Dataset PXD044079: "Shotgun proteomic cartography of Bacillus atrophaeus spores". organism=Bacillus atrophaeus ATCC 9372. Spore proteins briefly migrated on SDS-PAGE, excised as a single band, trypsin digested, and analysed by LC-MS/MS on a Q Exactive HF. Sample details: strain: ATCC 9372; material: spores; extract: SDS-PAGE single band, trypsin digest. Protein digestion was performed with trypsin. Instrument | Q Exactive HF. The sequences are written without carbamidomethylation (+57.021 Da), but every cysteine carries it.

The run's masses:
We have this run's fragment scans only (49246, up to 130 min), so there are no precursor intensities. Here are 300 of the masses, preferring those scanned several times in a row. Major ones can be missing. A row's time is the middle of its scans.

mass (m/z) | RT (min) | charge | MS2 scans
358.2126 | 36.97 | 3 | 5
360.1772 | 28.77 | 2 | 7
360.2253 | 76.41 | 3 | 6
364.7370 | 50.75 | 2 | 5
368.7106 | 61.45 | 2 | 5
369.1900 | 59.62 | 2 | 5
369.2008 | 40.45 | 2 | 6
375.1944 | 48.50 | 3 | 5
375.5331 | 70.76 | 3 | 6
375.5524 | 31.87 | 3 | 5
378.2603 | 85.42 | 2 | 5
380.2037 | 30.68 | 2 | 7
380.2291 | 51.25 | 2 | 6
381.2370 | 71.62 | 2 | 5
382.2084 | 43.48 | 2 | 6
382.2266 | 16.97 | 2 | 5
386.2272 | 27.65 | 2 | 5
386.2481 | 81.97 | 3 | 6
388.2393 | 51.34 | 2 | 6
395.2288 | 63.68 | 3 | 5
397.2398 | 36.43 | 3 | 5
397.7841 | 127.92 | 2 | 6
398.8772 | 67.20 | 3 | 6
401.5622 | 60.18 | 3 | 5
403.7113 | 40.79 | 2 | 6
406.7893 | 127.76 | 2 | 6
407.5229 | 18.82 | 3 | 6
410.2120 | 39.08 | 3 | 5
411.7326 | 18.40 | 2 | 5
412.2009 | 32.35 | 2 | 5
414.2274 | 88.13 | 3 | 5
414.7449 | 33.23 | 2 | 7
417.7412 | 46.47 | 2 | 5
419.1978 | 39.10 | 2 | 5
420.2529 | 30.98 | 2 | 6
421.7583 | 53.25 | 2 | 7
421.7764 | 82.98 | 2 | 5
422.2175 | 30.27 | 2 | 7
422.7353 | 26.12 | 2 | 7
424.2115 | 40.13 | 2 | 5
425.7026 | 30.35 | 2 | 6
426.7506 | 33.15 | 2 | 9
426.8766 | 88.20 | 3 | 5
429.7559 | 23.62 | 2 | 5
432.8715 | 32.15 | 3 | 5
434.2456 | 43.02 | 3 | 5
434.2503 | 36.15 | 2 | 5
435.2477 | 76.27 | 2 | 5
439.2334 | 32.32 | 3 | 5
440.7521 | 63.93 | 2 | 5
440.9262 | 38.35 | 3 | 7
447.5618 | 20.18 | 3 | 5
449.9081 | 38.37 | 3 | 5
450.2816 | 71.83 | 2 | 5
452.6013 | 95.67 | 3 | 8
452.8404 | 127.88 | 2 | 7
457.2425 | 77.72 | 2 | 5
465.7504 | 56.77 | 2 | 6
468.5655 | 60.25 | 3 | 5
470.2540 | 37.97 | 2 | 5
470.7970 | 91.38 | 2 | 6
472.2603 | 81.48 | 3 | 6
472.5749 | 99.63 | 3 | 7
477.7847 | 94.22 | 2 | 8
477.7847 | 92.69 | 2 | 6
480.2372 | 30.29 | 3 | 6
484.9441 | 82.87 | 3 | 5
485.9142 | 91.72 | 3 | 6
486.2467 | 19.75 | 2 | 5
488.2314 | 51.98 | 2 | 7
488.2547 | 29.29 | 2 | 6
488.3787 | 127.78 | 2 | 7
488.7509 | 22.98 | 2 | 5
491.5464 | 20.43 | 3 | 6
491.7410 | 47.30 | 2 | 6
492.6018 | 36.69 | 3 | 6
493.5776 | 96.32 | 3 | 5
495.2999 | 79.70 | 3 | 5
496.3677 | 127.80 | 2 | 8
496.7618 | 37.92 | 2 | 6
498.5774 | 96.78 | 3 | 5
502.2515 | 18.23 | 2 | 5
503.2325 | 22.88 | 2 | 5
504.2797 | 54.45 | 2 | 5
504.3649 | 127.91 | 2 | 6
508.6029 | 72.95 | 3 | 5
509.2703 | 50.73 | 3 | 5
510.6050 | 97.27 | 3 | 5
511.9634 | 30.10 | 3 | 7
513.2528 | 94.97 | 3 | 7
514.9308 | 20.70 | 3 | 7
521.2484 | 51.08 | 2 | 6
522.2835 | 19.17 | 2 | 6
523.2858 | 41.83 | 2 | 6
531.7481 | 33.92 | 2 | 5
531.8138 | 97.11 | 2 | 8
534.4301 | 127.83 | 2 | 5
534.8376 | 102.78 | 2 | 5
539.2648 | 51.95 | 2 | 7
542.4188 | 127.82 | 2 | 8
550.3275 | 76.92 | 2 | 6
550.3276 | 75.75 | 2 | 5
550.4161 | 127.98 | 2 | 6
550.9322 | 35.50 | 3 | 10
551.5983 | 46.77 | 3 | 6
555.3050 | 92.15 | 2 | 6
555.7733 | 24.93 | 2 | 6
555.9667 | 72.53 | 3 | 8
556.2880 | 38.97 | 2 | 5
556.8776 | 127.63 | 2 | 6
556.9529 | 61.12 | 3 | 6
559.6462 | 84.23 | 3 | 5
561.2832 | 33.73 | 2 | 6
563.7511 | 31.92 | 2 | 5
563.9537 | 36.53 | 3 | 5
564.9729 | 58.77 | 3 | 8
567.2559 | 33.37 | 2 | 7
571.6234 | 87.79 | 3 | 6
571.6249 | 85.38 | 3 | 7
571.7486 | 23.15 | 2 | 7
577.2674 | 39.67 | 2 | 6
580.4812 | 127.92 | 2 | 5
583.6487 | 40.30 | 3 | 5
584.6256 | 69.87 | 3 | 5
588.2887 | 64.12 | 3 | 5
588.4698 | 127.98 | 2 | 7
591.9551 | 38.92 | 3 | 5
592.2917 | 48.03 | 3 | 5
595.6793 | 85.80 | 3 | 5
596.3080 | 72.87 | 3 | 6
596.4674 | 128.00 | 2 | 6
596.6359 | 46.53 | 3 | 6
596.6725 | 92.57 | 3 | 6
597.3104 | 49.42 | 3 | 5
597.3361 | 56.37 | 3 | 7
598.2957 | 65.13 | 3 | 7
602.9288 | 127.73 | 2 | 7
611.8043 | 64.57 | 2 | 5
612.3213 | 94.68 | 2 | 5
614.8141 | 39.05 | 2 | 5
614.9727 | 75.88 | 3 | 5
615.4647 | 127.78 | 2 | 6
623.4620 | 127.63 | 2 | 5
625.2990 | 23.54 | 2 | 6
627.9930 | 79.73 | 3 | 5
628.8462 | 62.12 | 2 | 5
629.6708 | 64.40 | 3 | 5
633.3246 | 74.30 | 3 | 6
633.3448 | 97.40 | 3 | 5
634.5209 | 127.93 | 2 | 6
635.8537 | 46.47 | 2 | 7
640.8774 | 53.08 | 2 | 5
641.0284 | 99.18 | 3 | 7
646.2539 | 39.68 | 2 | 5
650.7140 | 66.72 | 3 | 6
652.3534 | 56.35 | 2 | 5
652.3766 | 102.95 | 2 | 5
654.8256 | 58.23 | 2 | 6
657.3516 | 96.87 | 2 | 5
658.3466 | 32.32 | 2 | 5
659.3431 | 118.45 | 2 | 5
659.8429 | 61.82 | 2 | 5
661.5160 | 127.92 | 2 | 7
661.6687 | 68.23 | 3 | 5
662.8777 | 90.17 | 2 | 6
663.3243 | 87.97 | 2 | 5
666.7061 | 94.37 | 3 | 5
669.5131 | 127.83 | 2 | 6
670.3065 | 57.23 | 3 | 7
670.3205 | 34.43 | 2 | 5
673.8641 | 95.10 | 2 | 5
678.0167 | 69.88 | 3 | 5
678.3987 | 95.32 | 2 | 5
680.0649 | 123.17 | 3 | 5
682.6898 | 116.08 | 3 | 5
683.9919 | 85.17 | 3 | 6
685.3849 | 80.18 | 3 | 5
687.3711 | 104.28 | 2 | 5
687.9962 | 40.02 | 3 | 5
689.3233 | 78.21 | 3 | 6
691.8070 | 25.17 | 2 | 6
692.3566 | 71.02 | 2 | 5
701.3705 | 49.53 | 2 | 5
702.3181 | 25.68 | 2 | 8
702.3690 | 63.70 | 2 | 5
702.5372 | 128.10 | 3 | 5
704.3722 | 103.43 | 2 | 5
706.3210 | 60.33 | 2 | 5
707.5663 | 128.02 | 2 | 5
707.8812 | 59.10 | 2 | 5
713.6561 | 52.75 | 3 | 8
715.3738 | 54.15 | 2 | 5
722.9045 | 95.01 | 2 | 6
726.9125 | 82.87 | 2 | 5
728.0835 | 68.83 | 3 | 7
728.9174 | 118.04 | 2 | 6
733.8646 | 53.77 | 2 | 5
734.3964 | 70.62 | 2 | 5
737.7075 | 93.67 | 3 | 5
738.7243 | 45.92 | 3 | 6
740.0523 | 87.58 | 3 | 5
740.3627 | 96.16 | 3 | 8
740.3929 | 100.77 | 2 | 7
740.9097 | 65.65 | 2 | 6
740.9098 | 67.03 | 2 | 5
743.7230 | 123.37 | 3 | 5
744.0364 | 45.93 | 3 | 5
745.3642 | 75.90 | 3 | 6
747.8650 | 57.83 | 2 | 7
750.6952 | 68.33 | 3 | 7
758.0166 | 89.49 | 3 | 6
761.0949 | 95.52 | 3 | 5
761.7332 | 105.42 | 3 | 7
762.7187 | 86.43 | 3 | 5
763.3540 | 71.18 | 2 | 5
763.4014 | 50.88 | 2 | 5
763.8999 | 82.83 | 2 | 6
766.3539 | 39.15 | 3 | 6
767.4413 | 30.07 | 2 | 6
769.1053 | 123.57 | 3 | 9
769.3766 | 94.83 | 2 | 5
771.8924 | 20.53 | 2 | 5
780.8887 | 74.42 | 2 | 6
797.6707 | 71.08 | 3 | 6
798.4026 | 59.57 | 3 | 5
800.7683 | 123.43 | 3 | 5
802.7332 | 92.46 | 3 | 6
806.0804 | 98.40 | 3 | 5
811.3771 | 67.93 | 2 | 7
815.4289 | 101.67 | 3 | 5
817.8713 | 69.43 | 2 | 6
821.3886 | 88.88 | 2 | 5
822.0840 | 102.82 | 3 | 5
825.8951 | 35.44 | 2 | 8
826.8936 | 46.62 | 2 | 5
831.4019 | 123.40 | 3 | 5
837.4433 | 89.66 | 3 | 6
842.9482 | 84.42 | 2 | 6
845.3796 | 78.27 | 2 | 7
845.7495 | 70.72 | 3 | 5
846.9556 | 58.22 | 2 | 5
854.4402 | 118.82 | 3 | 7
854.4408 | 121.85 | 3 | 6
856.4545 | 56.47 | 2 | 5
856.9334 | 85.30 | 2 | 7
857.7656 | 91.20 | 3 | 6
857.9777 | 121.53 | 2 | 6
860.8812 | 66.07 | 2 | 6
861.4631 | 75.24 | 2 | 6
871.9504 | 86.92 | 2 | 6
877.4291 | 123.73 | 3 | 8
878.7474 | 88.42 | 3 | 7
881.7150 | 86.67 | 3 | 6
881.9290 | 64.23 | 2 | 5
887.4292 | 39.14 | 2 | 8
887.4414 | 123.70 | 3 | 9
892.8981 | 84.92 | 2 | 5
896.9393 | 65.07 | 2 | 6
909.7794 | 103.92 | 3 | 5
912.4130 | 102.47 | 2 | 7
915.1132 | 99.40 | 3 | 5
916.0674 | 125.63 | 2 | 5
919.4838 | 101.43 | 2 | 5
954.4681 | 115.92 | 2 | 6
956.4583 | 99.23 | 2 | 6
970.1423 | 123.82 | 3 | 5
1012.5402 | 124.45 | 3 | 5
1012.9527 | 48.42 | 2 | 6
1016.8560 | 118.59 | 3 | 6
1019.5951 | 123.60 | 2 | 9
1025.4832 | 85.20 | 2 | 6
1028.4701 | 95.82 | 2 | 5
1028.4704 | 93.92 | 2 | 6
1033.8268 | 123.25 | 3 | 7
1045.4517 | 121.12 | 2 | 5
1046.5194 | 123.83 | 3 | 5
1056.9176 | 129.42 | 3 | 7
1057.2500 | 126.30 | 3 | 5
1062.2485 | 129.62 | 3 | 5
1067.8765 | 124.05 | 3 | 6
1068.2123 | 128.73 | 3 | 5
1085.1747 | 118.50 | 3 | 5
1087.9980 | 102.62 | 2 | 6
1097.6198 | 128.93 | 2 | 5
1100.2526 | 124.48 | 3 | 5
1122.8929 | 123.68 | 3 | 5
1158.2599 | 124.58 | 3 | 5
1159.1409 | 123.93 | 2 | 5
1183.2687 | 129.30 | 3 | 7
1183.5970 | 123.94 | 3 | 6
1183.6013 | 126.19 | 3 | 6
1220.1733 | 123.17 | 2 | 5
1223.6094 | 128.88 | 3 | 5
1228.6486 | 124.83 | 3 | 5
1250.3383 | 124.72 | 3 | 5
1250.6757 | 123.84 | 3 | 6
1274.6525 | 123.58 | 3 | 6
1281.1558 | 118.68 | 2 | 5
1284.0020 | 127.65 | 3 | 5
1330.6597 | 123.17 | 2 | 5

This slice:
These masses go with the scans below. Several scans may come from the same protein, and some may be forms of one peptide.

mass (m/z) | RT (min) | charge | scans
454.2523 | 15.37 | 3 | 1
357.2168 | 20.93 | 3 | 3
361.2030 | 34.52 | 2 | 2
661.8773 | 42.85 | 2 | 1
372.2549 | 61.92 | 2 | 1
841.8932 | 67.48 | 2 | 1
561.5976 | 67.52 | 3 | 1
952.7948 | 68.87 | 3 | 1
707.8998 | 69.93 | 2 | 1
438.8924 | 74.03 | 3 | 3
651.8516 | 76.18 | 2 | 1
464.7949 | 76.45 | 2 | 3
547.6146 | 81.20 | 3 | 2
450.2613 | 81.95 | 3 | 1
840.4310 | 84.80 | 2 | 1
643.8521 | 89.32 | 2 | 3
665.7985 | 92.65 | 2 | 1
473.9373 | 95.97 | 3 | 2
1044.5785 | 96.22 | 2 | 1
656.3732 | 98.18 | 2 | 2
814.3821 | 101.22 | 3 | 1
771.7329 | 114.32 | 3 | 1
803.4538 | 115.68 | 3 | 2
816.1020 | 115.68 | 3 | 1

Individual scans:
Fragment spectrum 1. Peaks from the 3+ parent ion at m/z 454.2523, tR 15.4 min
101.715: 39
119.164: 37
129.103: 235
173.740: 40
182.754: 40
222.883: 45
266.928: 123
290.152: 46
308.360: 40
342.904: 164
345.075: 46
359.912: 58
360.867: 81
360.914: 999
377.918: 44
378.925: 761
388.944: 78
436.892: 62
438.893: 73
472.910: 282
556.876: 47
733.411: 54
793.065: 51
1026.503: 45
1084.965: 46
Peak labels: nothing assigned
Matches: no peptide assigned

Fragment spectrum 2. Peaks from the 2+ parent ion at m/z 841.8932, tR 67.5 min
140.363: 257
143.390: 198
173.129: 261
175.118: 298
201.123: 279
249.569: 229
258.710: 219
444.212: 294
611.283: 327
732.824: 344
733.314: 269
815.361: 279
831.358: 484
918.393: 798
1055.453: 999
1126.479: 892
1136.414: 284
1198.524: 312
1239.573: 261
Peak labels: 175.118 = y1 +R, 611.283 = y5, 831.358 = y7 +GY, 918.393 = y8 +S, 1055.453 = y9 +H, 1126.479 = y10 +A, 1239.573 = y11 +I, 201.123 = b2 +SI, 444.212 = b4 +EN, 732.824 = y13-H2O++, 733.314 = y13-NH3++, 173.129 = a2
Matches:
1. SIENIAHSGYFSSDR (99%)
Protein: Alpha-1,4 glucan phosphorylase (BATR1942_13275, A0ABM5M046)

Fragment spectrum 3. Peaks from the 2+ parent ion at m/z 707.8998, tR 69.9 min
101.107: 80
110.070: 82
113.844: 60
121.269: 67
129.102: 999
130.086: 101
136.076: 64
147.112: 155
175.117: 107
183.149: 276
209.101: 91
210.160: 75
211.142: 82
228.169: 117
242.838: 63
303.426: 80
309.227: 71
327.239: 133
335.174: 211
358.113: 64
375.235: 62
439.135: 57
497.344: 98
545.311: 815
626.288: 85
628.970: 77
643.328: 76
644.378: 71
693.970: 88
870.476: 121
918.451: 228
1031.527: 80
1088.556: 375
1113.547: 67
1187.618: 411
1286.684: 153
Peak labels: 147.112 = y1 +K, 335.174 = y3 +GM, 545.311 = y5 +PI, 644.378 = y6 +V, 918.451 = y8 +CN, 1031.527 = y9 +L, 1088.556 = y10 +G, 1187.618 = y11 +V, 1286.684 = y12 +V, 228.169 = b2 +KV, 327.239 = b3 +V, 497.344 = b5 +GL, 870.476 = b8 +CNV, 129.102 = y1-H2O, 130.086 = y1-NH3, 210.160 = b2-H2O, 211.142 = b2-NH3, 309.227 = b3-H2O, 101.107 = a1
Matches:
1. KVVGLCNVPIGMK (99%)
Protein: 6-phospho-beta-glucosidase (BATR1942_17235, A0ABM5M2X5)

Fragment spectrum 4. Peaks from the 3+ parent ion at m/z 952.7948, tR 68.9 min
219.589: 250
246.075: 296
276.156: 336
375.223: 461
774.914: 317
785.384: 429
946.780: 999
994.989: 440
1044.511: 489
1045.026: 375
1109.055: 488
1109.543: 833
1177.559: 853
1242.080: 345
Peak labels: 276.156 = y2 +EK, 375.223 = y3 +V, 994.989 = y18++, 1044.511 = y19++ +V, 1109.055 = y20++ +E, 1242.080 = y22++ +EH, 1177.559 = b21++, 946.780 = precursor-H2O+++
Matches:
1. EMLEHEVEASQTEGTRAEVVQQVEK (90%)
Protein: 6-phospho-beta-glucosidase (BATR1942_17235, A0ABM5M2X5)

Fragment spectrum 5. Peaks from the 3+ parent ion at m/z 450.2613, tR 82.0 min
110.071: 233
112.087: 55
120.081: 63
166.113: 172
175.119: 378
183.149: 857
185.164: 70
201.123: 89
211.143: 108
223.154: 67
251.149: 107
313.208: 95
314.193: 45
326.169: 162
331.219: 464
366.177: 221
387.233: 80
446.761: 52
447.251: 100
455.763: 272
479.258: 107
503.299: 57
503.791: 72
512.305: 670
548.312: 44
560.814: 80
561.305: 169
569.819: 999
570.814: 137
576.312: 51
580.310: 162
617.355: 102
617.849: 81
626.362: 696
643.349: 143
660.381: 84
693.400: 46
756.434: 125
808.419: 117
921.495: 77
Peak labels: 175.119 = y1 +R, 331.219 = y2 +R, 166.113 = y2++, 660.381 = y5 +TLD, 387.233 = y6++ +L, 455.763 = y7++ +H, 512.305 = y8++ +I, 569.819 = y9++ +D, 626.362 = y10++ +I, 211.143 = b2 +PI, 326.169 = b3 +D, 576.312 = b5 +IH, 313.208 = y2-H2O, 314.193 = y2-NH3, 643.349 = y5-NH3, 756.434 = y6-NH3, 446.761 = y7-H2O++, 447.251 = y7-NH3++, 503.299 = y8-H2O++, 503.791 = y8-NH3++, 560.814 = y9-H2O++, 561.305 = y9-NH3++, 617.355 = y10-H2O++, 617.849 = y10-NH3++, 183.149 = a2, 223.154 = int IH-CO, 251.149 = int IH, 366.177 = int DIH, 479.258 = int IDIH, 110.071 = imm(H), 112.087 = imm(R-NH3)
Matches:
1. PIDIHLTLDRR (99%)
Protein: 6-phospho-beta-glucosidase (BATR1942_17235, A0ABM5M2X5)

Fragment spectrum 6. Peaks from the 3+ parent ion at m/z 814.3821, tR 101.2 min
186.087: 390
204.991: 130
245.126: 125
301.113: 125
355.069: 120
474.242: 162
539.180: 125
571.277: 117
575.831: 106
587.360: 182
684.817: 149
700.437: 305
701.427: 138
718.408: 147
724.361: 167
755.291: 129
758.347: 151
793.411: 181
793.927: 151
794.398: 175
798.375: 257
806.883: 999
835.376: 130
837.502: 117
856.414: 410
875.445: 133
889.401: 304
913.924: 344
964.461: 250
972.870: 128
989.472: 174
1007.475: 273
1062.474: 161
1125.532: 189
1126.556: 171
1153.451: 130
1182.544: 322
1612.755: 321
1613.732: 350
Peak labels: 474.242 = y4, 889.401 = y8, 1125.532 = y10 +HV, 1182.544 = y11 +G, 684.817 = y12++ +W, 758.347 = y13++ +F, 1612.755 = y14 +P, 806.883 = y14++, 856.414 = y15++ +V, 913.924 = y16++ +D, 186.087 = b2 +NA, 301.113 = b3 +D, 798.375 = y14-NH3++, 1062.474 = y19-NH3++, 245.126 = int PF
Matches:
1. NADQSVDVPFWGHVNVSDQNGR (99%)
Protein: Alpha-1,4 glucan phosphorylase (BATR1942_13275, A0ABM5M046)

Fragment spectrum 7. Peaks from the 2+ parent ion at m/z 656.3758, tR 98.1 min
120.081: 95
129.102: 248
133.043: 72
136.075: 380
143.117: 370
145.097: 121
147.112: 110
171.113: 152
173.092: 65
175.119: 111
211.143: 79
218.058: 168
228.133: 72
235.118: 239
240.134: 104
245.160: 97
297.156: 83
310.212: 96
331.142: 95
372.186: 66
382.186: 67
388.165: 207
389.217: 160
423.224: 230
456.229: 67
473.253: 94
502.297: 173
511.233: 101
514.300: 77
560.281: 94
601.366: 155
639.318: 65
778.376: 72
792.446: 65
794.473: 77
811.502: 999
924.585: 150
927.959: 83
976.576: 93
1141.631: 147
Peak labels: 147.112 = y1 +K, 389.217 = y3 +NQ, 502.297 = y4 +L, 601.366 = y5 +V, 811.502 = y7 +PI, 924.585 = y8 +L, 1141.631 = y10 +GC, 171.113 = b2 +GI, 228.133 = b3 +G, 388.165 = b4 +C, 129.102 = y1-H2O, 372.186 = y3-NH3, 794.473 = y7-NH3, 792.446 = b8-H2O, 143.117 = a2, 211.143 = int LP, 218.058 = int GC, 310.212 = int PIV, 331.142 = int IGC, 133.043 = imm(C(cam))
Matches:
1. GIGCLPIVLNQK (99%)
Protein: Acetoin degradation regulation pathway protein (BATR1942_12660, A0ABN3ZBE6)

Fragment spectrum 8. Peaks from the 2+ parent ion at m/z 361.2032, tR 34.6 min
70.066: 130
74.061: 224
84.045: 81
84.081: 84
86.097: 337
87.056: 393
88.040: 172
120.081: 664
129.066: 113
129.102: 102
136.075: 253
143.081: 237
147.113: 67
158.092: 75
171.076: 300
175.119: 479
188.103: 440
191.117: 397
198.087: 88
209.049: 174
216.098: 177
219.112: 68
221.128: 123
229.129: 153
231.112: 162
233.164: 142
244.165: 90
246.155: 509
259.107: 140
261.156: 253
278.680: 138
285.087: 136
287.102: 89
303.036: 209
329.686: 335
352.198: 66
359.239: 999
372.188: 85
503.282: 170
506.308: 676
Peak labels: nothing assigned
Matches: no peptide assigned

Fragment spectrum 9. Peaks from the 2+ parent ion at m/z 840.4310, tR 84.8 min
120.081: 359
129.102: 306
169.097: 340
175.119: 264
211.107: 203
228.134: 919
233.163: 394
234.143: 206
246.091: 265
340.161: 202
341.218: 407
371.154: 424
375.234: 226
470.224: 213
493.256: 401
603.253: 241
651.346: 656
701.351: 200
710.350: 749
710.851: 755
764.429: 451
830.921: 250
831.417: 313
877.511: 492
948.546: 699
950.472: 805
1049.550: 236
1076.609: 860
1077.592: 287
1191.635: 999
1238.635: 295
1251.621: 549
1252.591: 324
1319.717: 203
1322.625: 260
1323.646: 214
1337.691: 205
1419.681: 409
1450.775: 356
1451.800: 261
Peak labels: 234.143 = y2 +SK, 493.256 = y5 +STA, 950.472 = y9, 1049.550 = y10 +V, 1251.621 = y12 +SD, 1322.625 = y13 +A, 1419.681 = y14 +P, 710.350 = y14++, 129.102 = y1-H2O, 701.351 = y14-H2O++, 233.163 = a2, 831.417 = precursor-H2O++, 371.154 = int PASD, 470.224 = int PASDV, 120.081 = imm(F), 710.851 = y14++ isotope
Matches:
1. IFPASDVSEQISTASK (90%)
Protein: Alpha-1,4 glucan phosphorylase (BATR1942_13275, A0ABM5M046)
Probably co-isolated: MNNKDQALIFELSR, charge 2, m/z 839.93; its peaks: 175.119 = y1, 246.091 = b2, 375.234 = y3, 603.253 = b5, 764.429 = y6, 877.511 = y7, 948.546 = y8, 1076.609 = y9, 1191.635 = y10, 1319.717 = y11

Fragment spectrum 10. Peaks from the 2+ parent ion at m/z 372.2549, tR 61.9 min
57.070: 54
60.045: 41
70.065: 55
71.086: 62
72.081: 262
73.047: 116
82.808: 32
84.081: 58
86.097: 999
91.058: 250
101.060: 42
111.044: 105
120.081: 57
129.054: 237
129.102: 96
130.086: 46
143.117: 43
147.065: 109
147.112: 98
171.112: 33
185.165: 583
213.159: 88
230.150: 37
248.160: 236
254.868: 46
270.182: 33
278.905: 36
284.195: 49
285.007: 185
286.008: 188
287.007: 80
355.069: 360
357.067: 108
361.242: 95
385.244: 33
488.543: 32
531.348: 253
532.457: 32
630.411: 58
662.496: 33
Peak labels: 147.112 = y1 +K, 248.160 = y2 +T, 361.242 = y3 +L, 531.348 = y5 +GI, 630.411 = y6 +V, 213.159 = b2 +LV, 270.182 = b3 +G, 129.102 = y1-H2O, 130.086 = y1-NH3, 230.150 = y2-H2O, 185.165 = a2, 143.117 = int GI-CO, 171.112 = int GI, 284.195 = int GIL, 385.244 = int GILT, 72.081 = imm(V), 84.081 = imm(K-NH3), 86.097 = imm(L/I)
Matches:
1. LVGILTK (99%)
Protein: Acetoin degradation regulation pathway protein (BATR1942_12660, A0ABN3ZBE6)

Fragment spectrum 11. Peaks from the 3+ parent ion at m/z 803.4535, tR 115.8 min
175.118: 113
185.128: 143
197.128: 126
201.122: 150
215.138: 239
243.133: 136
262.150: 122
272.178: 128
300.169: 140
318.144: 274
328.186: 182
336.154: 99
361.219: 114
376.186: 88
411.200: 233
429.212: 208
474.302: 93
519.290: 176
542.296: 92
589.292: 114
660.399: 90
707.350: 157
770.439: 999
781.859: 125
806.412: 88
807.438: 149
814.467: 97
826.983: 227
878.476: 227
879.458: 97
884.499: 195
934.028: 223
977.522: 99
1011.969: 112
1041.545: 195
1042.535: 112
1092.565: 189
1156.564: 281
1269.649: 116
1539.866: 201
Peak labels: 1539.866 = y15, 770.439 = y15++, 826.983 = y16++ +I, 884.499 = y17++ +D, 934.028 = y18++ +V, 243.133 = b2 +EL, 429.212 = b3 +W, 542.296 = b4 +L, 201.122 = y2-NH3, 411.200 = b3-H2O, 215.138 = a2, 185.128 = int LA, 300.169 = int LW, 328.186 = int LVD
Matches:
1. ELWLVDIPAGEEKLNIVGTLAK (90%)
Protein: 6-phospho-beta-glucosidase (BATR1942_17235, A0ABM5M2X5)

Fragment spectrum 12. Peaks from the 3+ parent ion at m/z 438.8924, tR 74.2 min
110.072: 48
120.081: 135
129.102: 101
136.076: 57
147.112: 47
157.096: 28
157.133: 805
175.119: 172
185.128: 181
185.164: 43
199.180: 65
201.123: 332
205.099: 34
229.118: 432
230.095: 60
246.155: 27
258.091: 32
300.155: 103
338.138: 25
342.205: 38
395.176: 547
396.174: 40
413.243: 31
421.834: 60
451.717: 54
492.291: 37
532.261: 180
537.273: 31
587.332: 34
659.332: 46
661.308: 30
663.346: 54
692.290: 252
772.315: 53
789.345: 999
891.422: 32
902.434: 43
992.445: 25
Peak labels: 175.119 = y1 +R, 532.261 = y4 +GYH, 692.290 = y5 +C, 789.345 = y6 +P, 395.176 = y6++, 902.434 = y7 +I, 451.717 = y7++, 185.128 = b2 +AL, 300.155 = b3 +D, 413.243 = b4 +L, 338.138 = y5-NH3++, 772.315 = y6-NH3, 157.133 = a2, 201.123 = int LD-CO, 229.118 = int LD, 230.095 = int PC-CO, 258.091 = int PC, 110.072 = imm(H), 136.076 = imm(Y)
Matches:
1. ALDLIPCGYHR (99%)
Protein: 6-phospho-beta-glucosidase (BATR1942_17235, A0ABM5M2X5)

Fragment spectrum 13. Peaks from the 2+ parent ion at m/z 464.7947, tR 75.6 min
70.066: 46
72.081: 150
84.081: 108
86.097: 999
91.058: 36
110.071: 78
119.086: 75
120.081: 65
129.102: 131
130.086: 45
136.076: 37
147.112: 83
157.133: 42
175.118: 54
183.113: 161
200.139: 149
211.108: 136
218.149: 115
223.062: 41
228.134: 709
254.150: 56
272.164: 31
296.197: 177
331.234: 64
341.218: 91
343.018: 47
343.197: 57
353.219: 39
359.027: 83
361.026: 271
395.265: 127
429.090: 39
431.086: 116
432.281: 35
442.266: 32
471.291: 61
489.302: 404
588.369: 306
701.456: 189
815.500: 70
Peak labels: 147.112 = y1 +K, 218.149 = y2 +A, 331.234 = y3 +L, 432.281 = y4 +T, 489.302 = y5 +G, 588.369 = y6 +V, 701.456 = y7 +I, 815.500 = y8 +N, 228.134 = b2 +LN, 341.218 = b3 +I, 129.102 = y1-H2O, 130.086 = y1-NH3, 471.291 = y5-H2O, 211.108 = b2-NH3, 200.139 = a2, 343.197 = int GTLA, 72.081 = imm(V), 84.081 = imm(K-NH3), 86.097 = imm(L/I)
Matches:
1. LNIVGTLAK (99%)
Protein: 6-phospho-beta-glucosidase (BATR1942_17235, A0ABM5M2X5)

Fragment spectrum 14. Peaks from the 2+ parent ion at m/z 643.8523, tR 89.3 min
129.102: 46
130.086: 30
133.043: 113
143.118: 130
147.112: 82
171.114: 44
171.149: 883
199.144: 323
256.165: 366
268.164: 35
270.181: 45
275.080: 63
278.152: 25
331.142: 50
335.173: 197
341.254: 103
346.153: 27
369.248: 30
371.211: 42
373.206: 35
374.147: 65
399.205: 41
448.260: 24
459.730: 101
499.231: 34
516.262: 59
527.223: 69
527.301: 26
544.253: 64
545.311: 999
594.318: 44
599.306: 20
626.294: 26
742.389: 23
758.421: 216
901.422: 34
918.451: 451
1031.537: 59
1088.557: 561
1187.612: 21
Compared with scan 3, the neutral mass is about 128.10 Da lighter. Shared peaks include scan 3's y1, y3, y5, y8, y9 and y10. Shifted by that mass: that scan's b3 to 199.144 (b2 here), b5 to 369.248 (b4 here), b8 to 742.389 (b7 here).
Peak labels: 147.112 = y1 +K, 278.152 = y2 +M, 335.173 = y3 +G, 448.260 = y4 +I, 545.311 = y5 +P, 758.421 = y7 +NV, 918.451 = y8 +C, 459.730 = y8++, 1031.537 = y9 +L, 1088.557 = y10 +G, 594.318 = y11++ +V, 199.144 = b2 +VV, 256.165 = b3 +G, 369.248 = b4 +L, 742.389 = b7 +CNV, 129.102 = y1-H2O, 130.086 = y1-NH3, 901.422 = y8-NH3, 626.294 = b6-NH3, 171.149 = a2, 341.254 = a4, 143.118 = int GL-CO, 171.114 = int GL, 268.164 = int PIG, 270.181 = int VGL, 275.080 = int CN, 331.142 = int GLC, 374.147 = int CNV, 399.205 = int PIGM, 133.043 = imm(C(cam))
Matches:
1. VVGLCNVPIGMK (99%)
Protein: 6-phospho-beta-glucosidase (BATR1942_17235, A0ABM5M2X5)

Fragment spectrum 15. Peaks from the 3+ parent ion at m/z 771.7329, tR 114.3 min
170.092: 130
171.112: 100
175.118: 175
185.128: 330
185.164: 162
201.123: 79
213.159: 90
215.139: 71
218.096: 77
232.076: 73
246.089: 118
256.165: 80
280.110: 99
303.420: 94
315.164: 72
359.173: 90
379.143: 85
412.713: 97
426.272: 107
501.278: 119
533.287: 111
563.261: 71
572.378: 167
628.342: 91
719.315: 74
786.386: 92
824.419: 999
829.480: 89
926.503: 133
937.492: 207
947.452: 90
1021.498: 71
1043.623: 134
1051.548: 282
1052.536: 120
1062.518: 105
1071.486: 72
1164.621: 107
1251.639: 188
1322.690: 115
Peak labels: 175.118 = y1 +R, 533.287 = y5, 824.419 = y8 +PGH, 412.713 = y8++, 937.492 = y9 +L, 1051.548 = y10 +N, 1164.621 = y11 +L, 1251.639 = y12 +S, 1322.690 = y13 +A, 185.128 = b2 +LA, 256.165 = b3 +A, 563.261 = b5 +CF, 1062.518 = b10, 171.112 = int GI, 201.123 = int SL, 232.076 = int AC, 246.089 = int GMG, 315.164 = int SLN, 359.173 = int GMGI, 379.143 = int ACF
Matches:
1. LAACFLDSLASLNLPGHGMGIR (99%)
Protein: Alpha-1,4 glucan phosphorylase (BATR1942_13275, A0ABM5M046)

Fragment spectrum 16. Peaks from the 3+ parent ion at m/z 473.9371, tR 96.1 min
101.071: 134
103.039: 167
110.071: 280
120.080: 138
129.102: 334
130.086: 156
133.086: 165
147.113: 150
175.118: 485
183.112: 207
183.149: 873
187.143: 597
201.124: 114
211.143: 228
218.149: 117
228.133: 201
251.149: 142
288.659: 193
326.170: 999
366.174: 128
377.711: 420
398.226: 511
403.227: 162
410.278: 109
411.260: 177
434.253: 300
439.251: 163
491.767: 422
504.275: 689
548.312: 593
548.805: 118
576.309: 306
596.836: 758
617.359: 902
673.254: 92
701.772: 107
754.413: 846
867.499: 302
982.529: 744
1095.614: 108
Peak labels: 175.118 = y1 +R, 403.227 = y3 +LD, 504.275 = y4 +T, 617.359 = y5 +L, 754.413 = y6 +H, 377.711 = y6++, 867.499 = y7 +I, 434.253 = y7++, 982.529 = y8 +D, 491.767 = y8++, 1095.614 = y9 +I, 548.312 = y9++, 596.836 = y10++ +P, 398.226 = y10+++, 228.133 = b3 +AGV, 101.071 = a2, 183.149 = int PI-CO, 211.143 = int PI, 251.149 = int IH, 326.170 = int PID, 366.174 = int DIH, 439.251 = int PIDI, 576.309 = int PIDIH, 110.071 = imm(H)
Matches:
1. AGVPIDIHLTLDR (99%)
Protein: 6-phospho-beta-glucosidase (BATR1942_17235, A0ABM5M2X5)

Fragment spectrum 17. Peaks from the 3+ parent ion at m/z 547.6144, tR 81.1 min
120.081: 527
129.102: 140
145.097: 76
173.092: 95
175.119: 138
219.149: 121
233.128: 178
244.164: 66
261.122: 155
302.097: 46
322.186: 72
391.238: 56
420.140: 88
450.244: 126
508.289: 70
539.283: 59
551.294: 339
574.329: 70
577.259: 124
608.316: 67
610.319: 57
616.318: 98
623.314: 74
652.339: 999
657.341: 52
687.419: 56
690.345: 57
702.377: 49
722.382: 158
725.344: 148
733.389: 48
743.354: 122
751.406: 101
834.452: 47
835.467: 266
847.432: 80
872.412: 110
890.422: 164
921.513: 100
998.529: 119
Peak labels: 175.119 = y1 +R, 322.186 = y2 +F, 450.244 = y3 +Q, 551.294 = y4 +T, 652.339 = y5 +T, 751.406 = y6 +V, 743.354 = b7, 890.422 = b8 +F, 733.389 = y6-H2O, 539.283 = b5-H2O, 610.319 = b6-H2O, 725.344 = b7-H2O, 872.412 = b8-H2O, 173.092 = a2, 302.097 = int DAD, 120.081 = imm(F)
Matches:
1. EALKDADFVTTQFR (99%)
Protein: 6-phospho-beta-glucosidase (BATR1942_17235, A0ABM5M2X5)
Probably co-isolated: PYIVDVYAR, charge 2, m/z 548.30; its peaks: 261.122 = b2, 508.289 = y4, 623.314 = y5, 722.382 = y6, 835.467 = y7, 998.529 = y8

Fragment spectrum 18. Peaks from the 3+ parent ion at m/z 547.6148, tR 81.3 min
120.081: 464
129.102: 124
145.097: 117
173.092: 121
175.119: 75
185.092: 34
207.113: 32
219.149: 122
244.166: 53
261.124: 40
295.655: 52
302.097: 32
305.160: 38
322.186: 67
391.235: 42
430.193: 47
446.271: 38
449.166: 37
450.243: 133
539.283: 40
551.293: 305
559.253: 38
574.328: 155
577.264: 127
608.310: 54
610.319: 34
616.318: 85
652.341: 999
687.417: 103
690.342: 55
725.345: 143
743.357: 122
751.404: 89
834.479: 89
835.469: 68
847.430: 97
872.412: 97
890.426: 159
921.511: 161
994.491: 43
Same precursor as scan 17 and at about the same time. Recurring here: scan 17's b7, b8, y1, y2, y3, y4, y5 and y6.
Peak labels: 175.119 = y1 +R, 322.186 = y2 +F, 450.243 = y3 +Q, 551.293 = y4 +T, 652.341 = y5 +T, 751.404 = y6 +V, 743.357 = b7, 890.426 = b8 +F, 305.160 = y2-NH3, 539.283 = b5-H2O, 610.319 = b6-H2O, 725.345 = b7-H2O, 872.412 = b8-H2O, 173.092 = a2, 302.097 = int DAD, 430.193 = int KDAD, 449.166 = int DADF, 120.081 = imm(F)
Matches:
1. EALKDADFVTTQFR (99%)
Protein: 6-phospho-beta-glucosidase (BATR1942_17235, A0ABM5M2X5)

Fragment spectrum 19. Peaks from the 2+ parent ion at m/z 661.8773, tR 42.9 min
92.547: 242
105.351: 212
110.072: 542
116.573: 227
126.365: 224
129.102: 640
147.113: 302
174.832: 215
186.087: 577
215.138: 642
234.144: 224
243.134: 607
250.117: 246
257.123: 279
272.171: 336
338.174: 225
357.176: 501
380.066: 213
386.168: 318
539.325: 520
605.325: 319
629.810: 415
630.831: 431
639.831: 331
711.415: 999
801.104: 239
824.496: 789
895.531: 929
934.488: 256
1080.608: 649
Peak labels: 147.113 = y1 +K, 539.325 = y5, 711.415 = y7 +TA, 824.496 = y8 +I, 895.531 = y9 +A, 1080.608 = y11 +NA, 605.325 = y12++ +E, 243.134 = b2 +IE, 357.176 = b3 +N, 129.102 = y1-H2O, 215.138 = a2, 186.087 = int NA, 257.123 = int NAA, 386.168 = int ENAA, 110.072 = imm(H)
Matches:
1. IENAAITAHGVVK (99%)
Protein: Alpha-1,4 glucan phosphorylase (BATR1942_13275, A0ABM5M046)

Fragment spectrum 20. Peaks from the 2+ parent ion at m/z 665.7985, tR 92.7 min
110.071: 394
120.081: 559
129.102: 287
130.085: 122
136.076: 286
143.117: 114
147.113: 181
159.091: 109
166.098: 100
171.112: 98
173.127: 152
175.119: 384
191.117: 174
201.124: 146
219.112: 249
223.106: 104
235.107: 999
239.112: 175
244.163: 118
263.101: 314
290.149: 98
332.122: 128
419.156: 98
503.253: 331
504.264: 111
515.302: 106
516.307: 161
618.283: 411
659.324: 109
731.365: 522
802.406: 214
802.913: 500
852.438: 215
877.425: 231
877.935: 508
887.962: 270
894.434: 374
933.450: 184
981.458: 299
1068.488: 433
Peak labels: 175.119 = y1 +R, 503.253 = y4 +AQE, 618.283 = y5 +D, 731.365 = y6 +L, 894.434 = y7 +Y, 981.458 = y8 +S, 1068.488 = y9 +S, 263.101 = b2 +DF, 332.122 = b3-H2O, 419.156 = b4-H2O, 235.107 = a2, 120.081 = imm(F), 136.076 = imm(Y)
Matches:
1. DFSSYLDAQER (99%)
Protein: Alpha-1,4 glucan phosphorylase (BATR1942_13275, A0ABM5M046)

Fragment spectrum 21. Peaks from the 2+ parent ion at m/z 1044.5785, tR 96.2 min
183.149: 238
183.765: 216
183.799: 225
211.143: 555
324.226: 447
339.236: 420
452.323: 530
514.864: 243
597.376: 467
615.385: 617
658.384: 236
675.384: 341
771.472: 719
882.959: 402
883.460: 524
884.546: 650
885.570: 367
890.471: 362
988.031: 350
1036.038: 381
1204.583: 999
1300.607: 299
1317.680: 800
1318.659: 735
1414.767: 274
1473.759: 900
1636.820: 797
Peak labels: 675.384 = y7, 890.471 = y9 +TN, 1204.583 = y12 +GQE, 1317.680 = y13 +I, 1473.759 = y15 +GV, 1636.820 = y16 +Y, 882.959 = y17++ +K, 988.031 = y19++ +PL, 211.143 = b2 +IP, 324.226 = b3 +L, 452.323 = b4 +K, 615.385 = b5 +Y, 771.472 = b7 +GV, 884.546 = b8 +I, 597.376 = b5-H2O, 183.149 = a2, 339.236 = int PLK, 658.384 = int PLKYGV, 883.460 = y17++ isotope
Matches:
1. IPLKYGVIGQETNGPGGLFK (90%)
Protein: 6-phospho-beta-glucosidase (BATR1942_17235, A0ABM5M2X5)

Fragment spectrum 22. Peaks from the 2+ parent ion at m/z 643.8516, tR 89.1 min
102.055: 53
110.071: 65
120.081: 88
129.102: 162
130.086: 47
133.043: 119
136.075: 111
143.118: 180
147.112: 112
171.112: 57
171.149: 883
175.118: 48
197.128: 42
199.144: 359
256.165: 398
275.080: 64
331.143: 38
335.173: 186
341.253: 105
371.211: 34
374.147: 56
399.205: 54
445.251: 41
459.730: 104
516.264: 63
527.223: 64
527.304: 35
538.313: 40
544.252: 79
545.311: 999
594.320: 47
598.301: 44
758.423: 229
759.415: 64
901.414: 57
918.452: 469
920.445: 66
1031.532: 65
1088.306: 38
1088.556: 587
Same precursor as scan 14 and at about the same time. Shared peaks include that scan's y3, y5, y7, y8, y8++, y9, y10 and y11++.
Peak labels: 147.112 = y1 +K, 335.173 = y3 +GM, 545.311 = y5 +PI, 758.423 = y7 +NV, 918.452 = y8 +C, 459.730 = y8++, 1031.532 = y9 +L, 1088.556 = y10 +G, 594.320 = y11++ +V, 199.144 = b2 +VV, 256.165 = b3 +G, 129.102 = y1-H2O, 130.086 = y1-NH3, 171.149 = a2, 143.118 = int GL-CO, 171.112 = int GL, 197.128 = int VP, 275.080 = int CN, 331.143 = int GLC, 374.147 = int CNV, 399.205 = int PIGM, 133.043 = imm(C(cam))
Matches:
1. VVGLCNVPIGMK (99%)
Protein: 6-phospho-beta-glucosidase (BATR1942_17235, A0ABM5M2X5)

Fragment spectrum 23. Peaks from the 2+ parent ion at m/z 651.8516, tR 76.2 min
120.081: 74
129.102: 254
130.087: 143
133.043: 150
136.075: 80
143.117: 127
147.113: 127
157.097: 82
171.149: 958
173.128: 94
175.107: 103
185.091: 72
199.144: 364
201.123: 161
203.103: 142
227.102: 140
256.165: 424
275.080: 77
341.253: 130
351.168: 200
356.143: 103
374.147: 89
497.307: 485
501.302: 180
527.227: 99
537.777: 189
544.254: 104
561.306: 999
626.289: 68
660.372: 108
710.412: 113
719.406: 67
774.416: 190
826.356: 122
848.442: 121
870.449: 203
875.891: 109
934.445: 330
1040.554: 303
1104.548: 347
Compared with scan 14, this peptide measures about 16.00 Da heavier. Recurring here: that scan's b2, b3 and y1. Moved by the same mass: scan 14's y3 to 351.168, y5 to 561.306, y7 to 774.416, y8 to 934.445, y10 to 1104.548.
Peak labels: 147.113 = y1 +K, 351.168 = y3 +GM[+15.9949], 561.306 = y5 +PI, 660.372 = y6 +V, 774.416 = y7 +N, 934.445 = y8 +C, 1104.548 = y10 +GL, 199.144 = b2 +VV, 256.165 = b3 +G, 129.102 = y1-H2O, 130.087 = y1-NH3, 497.307 = y5-CH4SO, 710.412 = y7-CH4SO, 870.449 = y8-CH4SO, 1040.554 = y10-CH4SO, 626.289 = b6-NH3, 171.149 = a2, 157.097 = int VG, 275.080 = int CN, 374.147 = int CNV, 133.043 = imm(C(cam))
Matches:
1. VVGLCNVPIGM[+15.9949]K (99%)
Protein: 6-phospho-beta-glucosidase (BATR1942_17235, A0ABM5M2X5)

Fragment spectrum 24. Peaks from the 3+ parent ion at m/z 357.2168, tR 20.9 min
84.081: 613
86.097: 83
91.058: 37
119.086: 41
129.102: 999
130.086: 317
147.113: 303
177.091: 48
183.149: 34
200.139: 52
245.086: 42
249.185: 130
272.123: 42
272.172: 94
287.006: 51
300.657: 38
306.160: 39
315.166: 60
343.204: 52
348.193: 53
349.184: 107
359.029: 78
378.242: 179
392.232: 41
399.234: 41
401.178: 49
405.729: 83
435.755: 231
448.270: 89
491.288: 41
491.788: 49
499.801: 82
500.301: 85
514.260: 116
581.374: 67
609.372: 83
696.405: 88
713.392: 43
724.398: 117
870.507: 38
Peak labels: 147.113 = y1 +K, 378.242 = y6++, 870.507 = y7 +D, 435.755 = y7++, 499.801 = y8++ +K, 200.139 = b2 +AK, 315.166 = b3 +D, 300.657 = b5++ +ER, 713.392 = b6 +I, 405.729 = b7++ +P, 129.102 = y1-H2O, 130.086 = y1-NH3, 491.288 = y8-NH3++, 348.193 = b6-H2O++, 399.234 = int ERI, 401.178 = int DER, 514.260 = int DERI, 84.081 = imm(K-NH3), 86.097 = imm(L/I), 491.788 = y8-NH3++ isotope, 500.301 = y8++ isotope
Matches:
1. AKDERIPLK (99%)
Protein: 6-phospho-beta-glucosidase (BATR1942_17235, A0ABM5M2X5)

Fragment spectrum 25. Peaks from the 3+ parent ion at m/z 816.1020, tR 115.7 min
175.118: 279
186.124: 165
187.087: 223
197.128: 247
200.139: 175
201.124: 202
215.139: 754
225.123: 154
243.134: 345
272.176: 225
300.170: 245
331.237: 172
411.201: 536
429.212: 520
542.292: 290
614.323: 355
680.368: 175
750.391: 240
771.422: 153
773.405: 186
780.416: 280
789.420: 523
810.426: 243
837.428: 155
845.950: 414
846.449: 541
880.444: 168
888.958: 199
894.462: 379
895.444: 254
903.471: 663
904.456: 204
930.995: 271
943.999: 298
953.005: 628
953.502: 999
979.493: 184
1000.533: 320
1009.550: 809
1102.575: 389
Peak labels: 331.237 = y3 +LAK, 789.420 = y15++, 845.950 = y16++ +I, 903.471 = y17++ +D, 953.005 = y18++ +V, 1009.550 = y19++ +L, 1102.575 = y20++ +W, 243.134 = b2 +EL, 429.212 = b3 +W, 542.292 = b4 +L, 979.493 = b17++, 200.139 = y2-H2O, 201.124 = y2-NH3, 780.416 = y15-H2O++, 837.428 = y16-NH3++, 894.462 = y17-H2O++, 943.999 = y18-H2O++, 1000.533 = y19-H2O++, 225.123 = b2-H2O, 411.201 = b3-H2O, 215.139 = a2, 810.426 = precursor-NH3+++, 272.176 = int LW-CO, 300.170 = int LW, 846.449 = y16++ isotope, 953.502 = y18++ isotope
Matches:
1. ELWLVDIPAGEEKLNIVGTLAK with a calcium ion in place of two protons (+37.947 Da) (unlocalised) (40%)
Protein: 6-phospho-beta-glucosidase (BATR1942_17235, A0ABM5M2X5), if the peptide is right

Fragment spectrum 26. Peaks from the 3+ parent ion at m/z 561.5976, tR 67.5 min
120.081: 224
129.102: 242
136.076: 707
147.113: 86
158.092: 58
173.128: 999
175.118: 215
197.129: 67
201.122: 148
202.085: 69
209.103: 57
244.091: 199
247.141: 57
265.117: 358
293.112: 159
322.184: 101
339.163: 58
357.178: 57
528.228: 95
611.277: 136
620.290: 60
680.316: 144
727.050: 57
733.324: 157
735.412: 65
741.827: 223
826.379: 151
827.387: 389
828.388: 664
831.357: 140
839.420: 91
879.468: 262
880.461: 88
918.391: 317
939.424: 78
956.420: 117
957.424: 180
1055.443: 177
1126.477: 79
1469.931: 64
Same neutral mass as scan 2, in a different charge state and at about the same time. Shared peaks include scan 2's b2, y1, y5, y7, y8, y9 and y10.
Peak labels: 175.118 = y1 +R, 611.277 = y5, 831.357 = y7 +GY, 918.391 = y8 +S, 1055.443 = y9 +H, 528.228 = y9++, 1126.477 = y10 +A, 620.290 = y11++ +I, 741.827 = y13++ +EN, 201.122 = b2 +SI, 158.092 = y1-NH3, 733.324 = y13-NH3++, 173.128 = a2, 209.103 = int AH, 244.091 = int EN, 322.184 = int IAH, 120.081 = imm(F), 136.076 = imm(Y)
Matches:
1. SIENIAHSGYFSSDR (99%)
Protein: Alpha-1,4 glucan phosphorylase (BATR1942_13275, A0ABM5M046)

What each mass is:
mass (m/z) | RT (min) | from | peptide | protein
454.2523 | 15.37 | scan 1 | not assigned | -
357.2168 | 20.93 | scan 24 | AKDERIPLK | 6-phospho-beta-glucosidase (A0ABM5M2X5)
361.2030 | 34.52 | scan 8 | not assigned | -
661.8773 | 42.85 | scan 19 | IENAAITAHGVVK | Alpha-1,4 glucan phosphorylase (A0ABM5M046)
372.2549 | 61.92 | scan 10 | LVGILTK | Acetoin degradation regulation pathway protein (A0ABN3ZBE6)
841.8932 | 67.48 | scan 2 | SIENIAHSGYFSSDR | Alpha-1,4 glucan phosphorylase (A0ABM5M046)
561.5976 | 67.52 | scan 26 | SIENIAHSGYFSSDR | Alpha-1,4 glucan phosphorylase (A0ABM5M046)
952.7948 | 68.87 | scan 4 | EMLEHEVEASQTEGTRAEVVQQVEK | 6-phospho-beta-glucosidase (A0ABM5M2X5)
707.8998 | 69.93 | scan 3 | KVVGLCNVPIGMK | 6-phospho-beta-glucosidase (A0ABM5M2X5)
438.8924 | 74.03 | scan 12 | ALDLIPCGYHR | 6-phospho-beta-glucosidase (A0ABM5M2X5)
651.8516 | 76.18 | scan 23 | VVGLCNVPIGM[+15.9949]K | 6-phospho-beta-glucosidase (A0ABM5M2X5)
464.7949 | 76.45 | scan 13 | LNIVGTLAK | 6-phospho-beta-glucosidase (A0ABM5M2X5)
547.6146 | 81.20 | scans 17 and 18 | EALKDADFVTTQFR | 6-phospho-beta-glucosidase (A0ABM5M2X5)
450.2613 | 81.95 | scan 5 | PIDIHLTLDRR | 6-phospho-beta-glucosidase (A0ABM5M2X5)
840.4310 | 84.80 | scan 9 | IFPASDVSEQISTASK | Alpha-1,4 glucan phosphorylase (A0ABM5M046)
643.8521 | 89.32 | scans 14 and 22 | VVGLCNVPIGMK | 6-phospho-beta-glucosidase (A0ABM5M2X5)
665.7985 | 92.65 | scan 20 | DFSSYLDAQER | Alpha-1,4 glucan phosphorylase (A0ABM5M046)
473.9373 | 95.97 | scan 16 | AGVPIDIHLTLDR | 6-phospho-beta-glucosidase (A0ABM5M2X5)
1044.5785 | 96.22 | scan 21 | IPLKYGVIGQETNGPGGLFK | 6-phospho-beta-glucosidase (A0ABM5M2X5)
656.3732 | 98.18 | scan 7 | GIGCLPIVLNQK | Acetoin degradation regulation pathway protein (A0ABN3ZBE6)
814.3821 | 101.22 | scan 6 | NADQSVDVPFWGHVNVSDQNGR | Alpha-1,4 glucan phosphorylase (A0ABM5M046)
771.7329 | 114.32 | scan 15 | LAACFLDSLASLNLPGHGMGIR | Alpha-1,4 glucan phosphorylase (A0ABM5M046)
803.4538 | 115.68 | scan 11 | ELWLVDIPAGEEKLNIVGTLAK | 6-phospho-beta-glucosidase (A0ABM5M2X5)
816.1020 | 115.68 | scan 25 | ELWLVDIPAGEEKLNIVGTLAK and a calcium ion in place of two protons (+37.947 Da), position not fixed by the fragments (only a guess) | 6-phospho-beta-glucosidase (A0ABM5M2X5), if the peptide is right

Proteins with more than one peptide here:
- Scans 2, 6, 9, 15, 19, 20 and 26: 6 peptides of Alpha-1,4 glucan phosphorylase (BATR1942_13275, A0ABM5M046). These scans cover residues 120-141, 174-195, 394-406, 622-637, 743-753 and 768-782 of its 798 residues.
- Scans 3, 4, 5, 11, 12, 13, 14, 16, 17, 18, 21, 22, 23 and 24: 11 peptides of 6-phospho-beta-glucosidase (BATR1942_17235, A0ABM5M2X5). These scans cover residues 35-56, 62-89, 97-121, 167-179, 248-258 and 265-289 of its 442 residues. Scan 25 may belong here too.
- Scans 7 and 10: 2 peptides of Acetoin degradation regulation pathway protein (BATR1942_12660, A0ABN3ZBE6). These scans cover residues 102-120 of its 214 residues.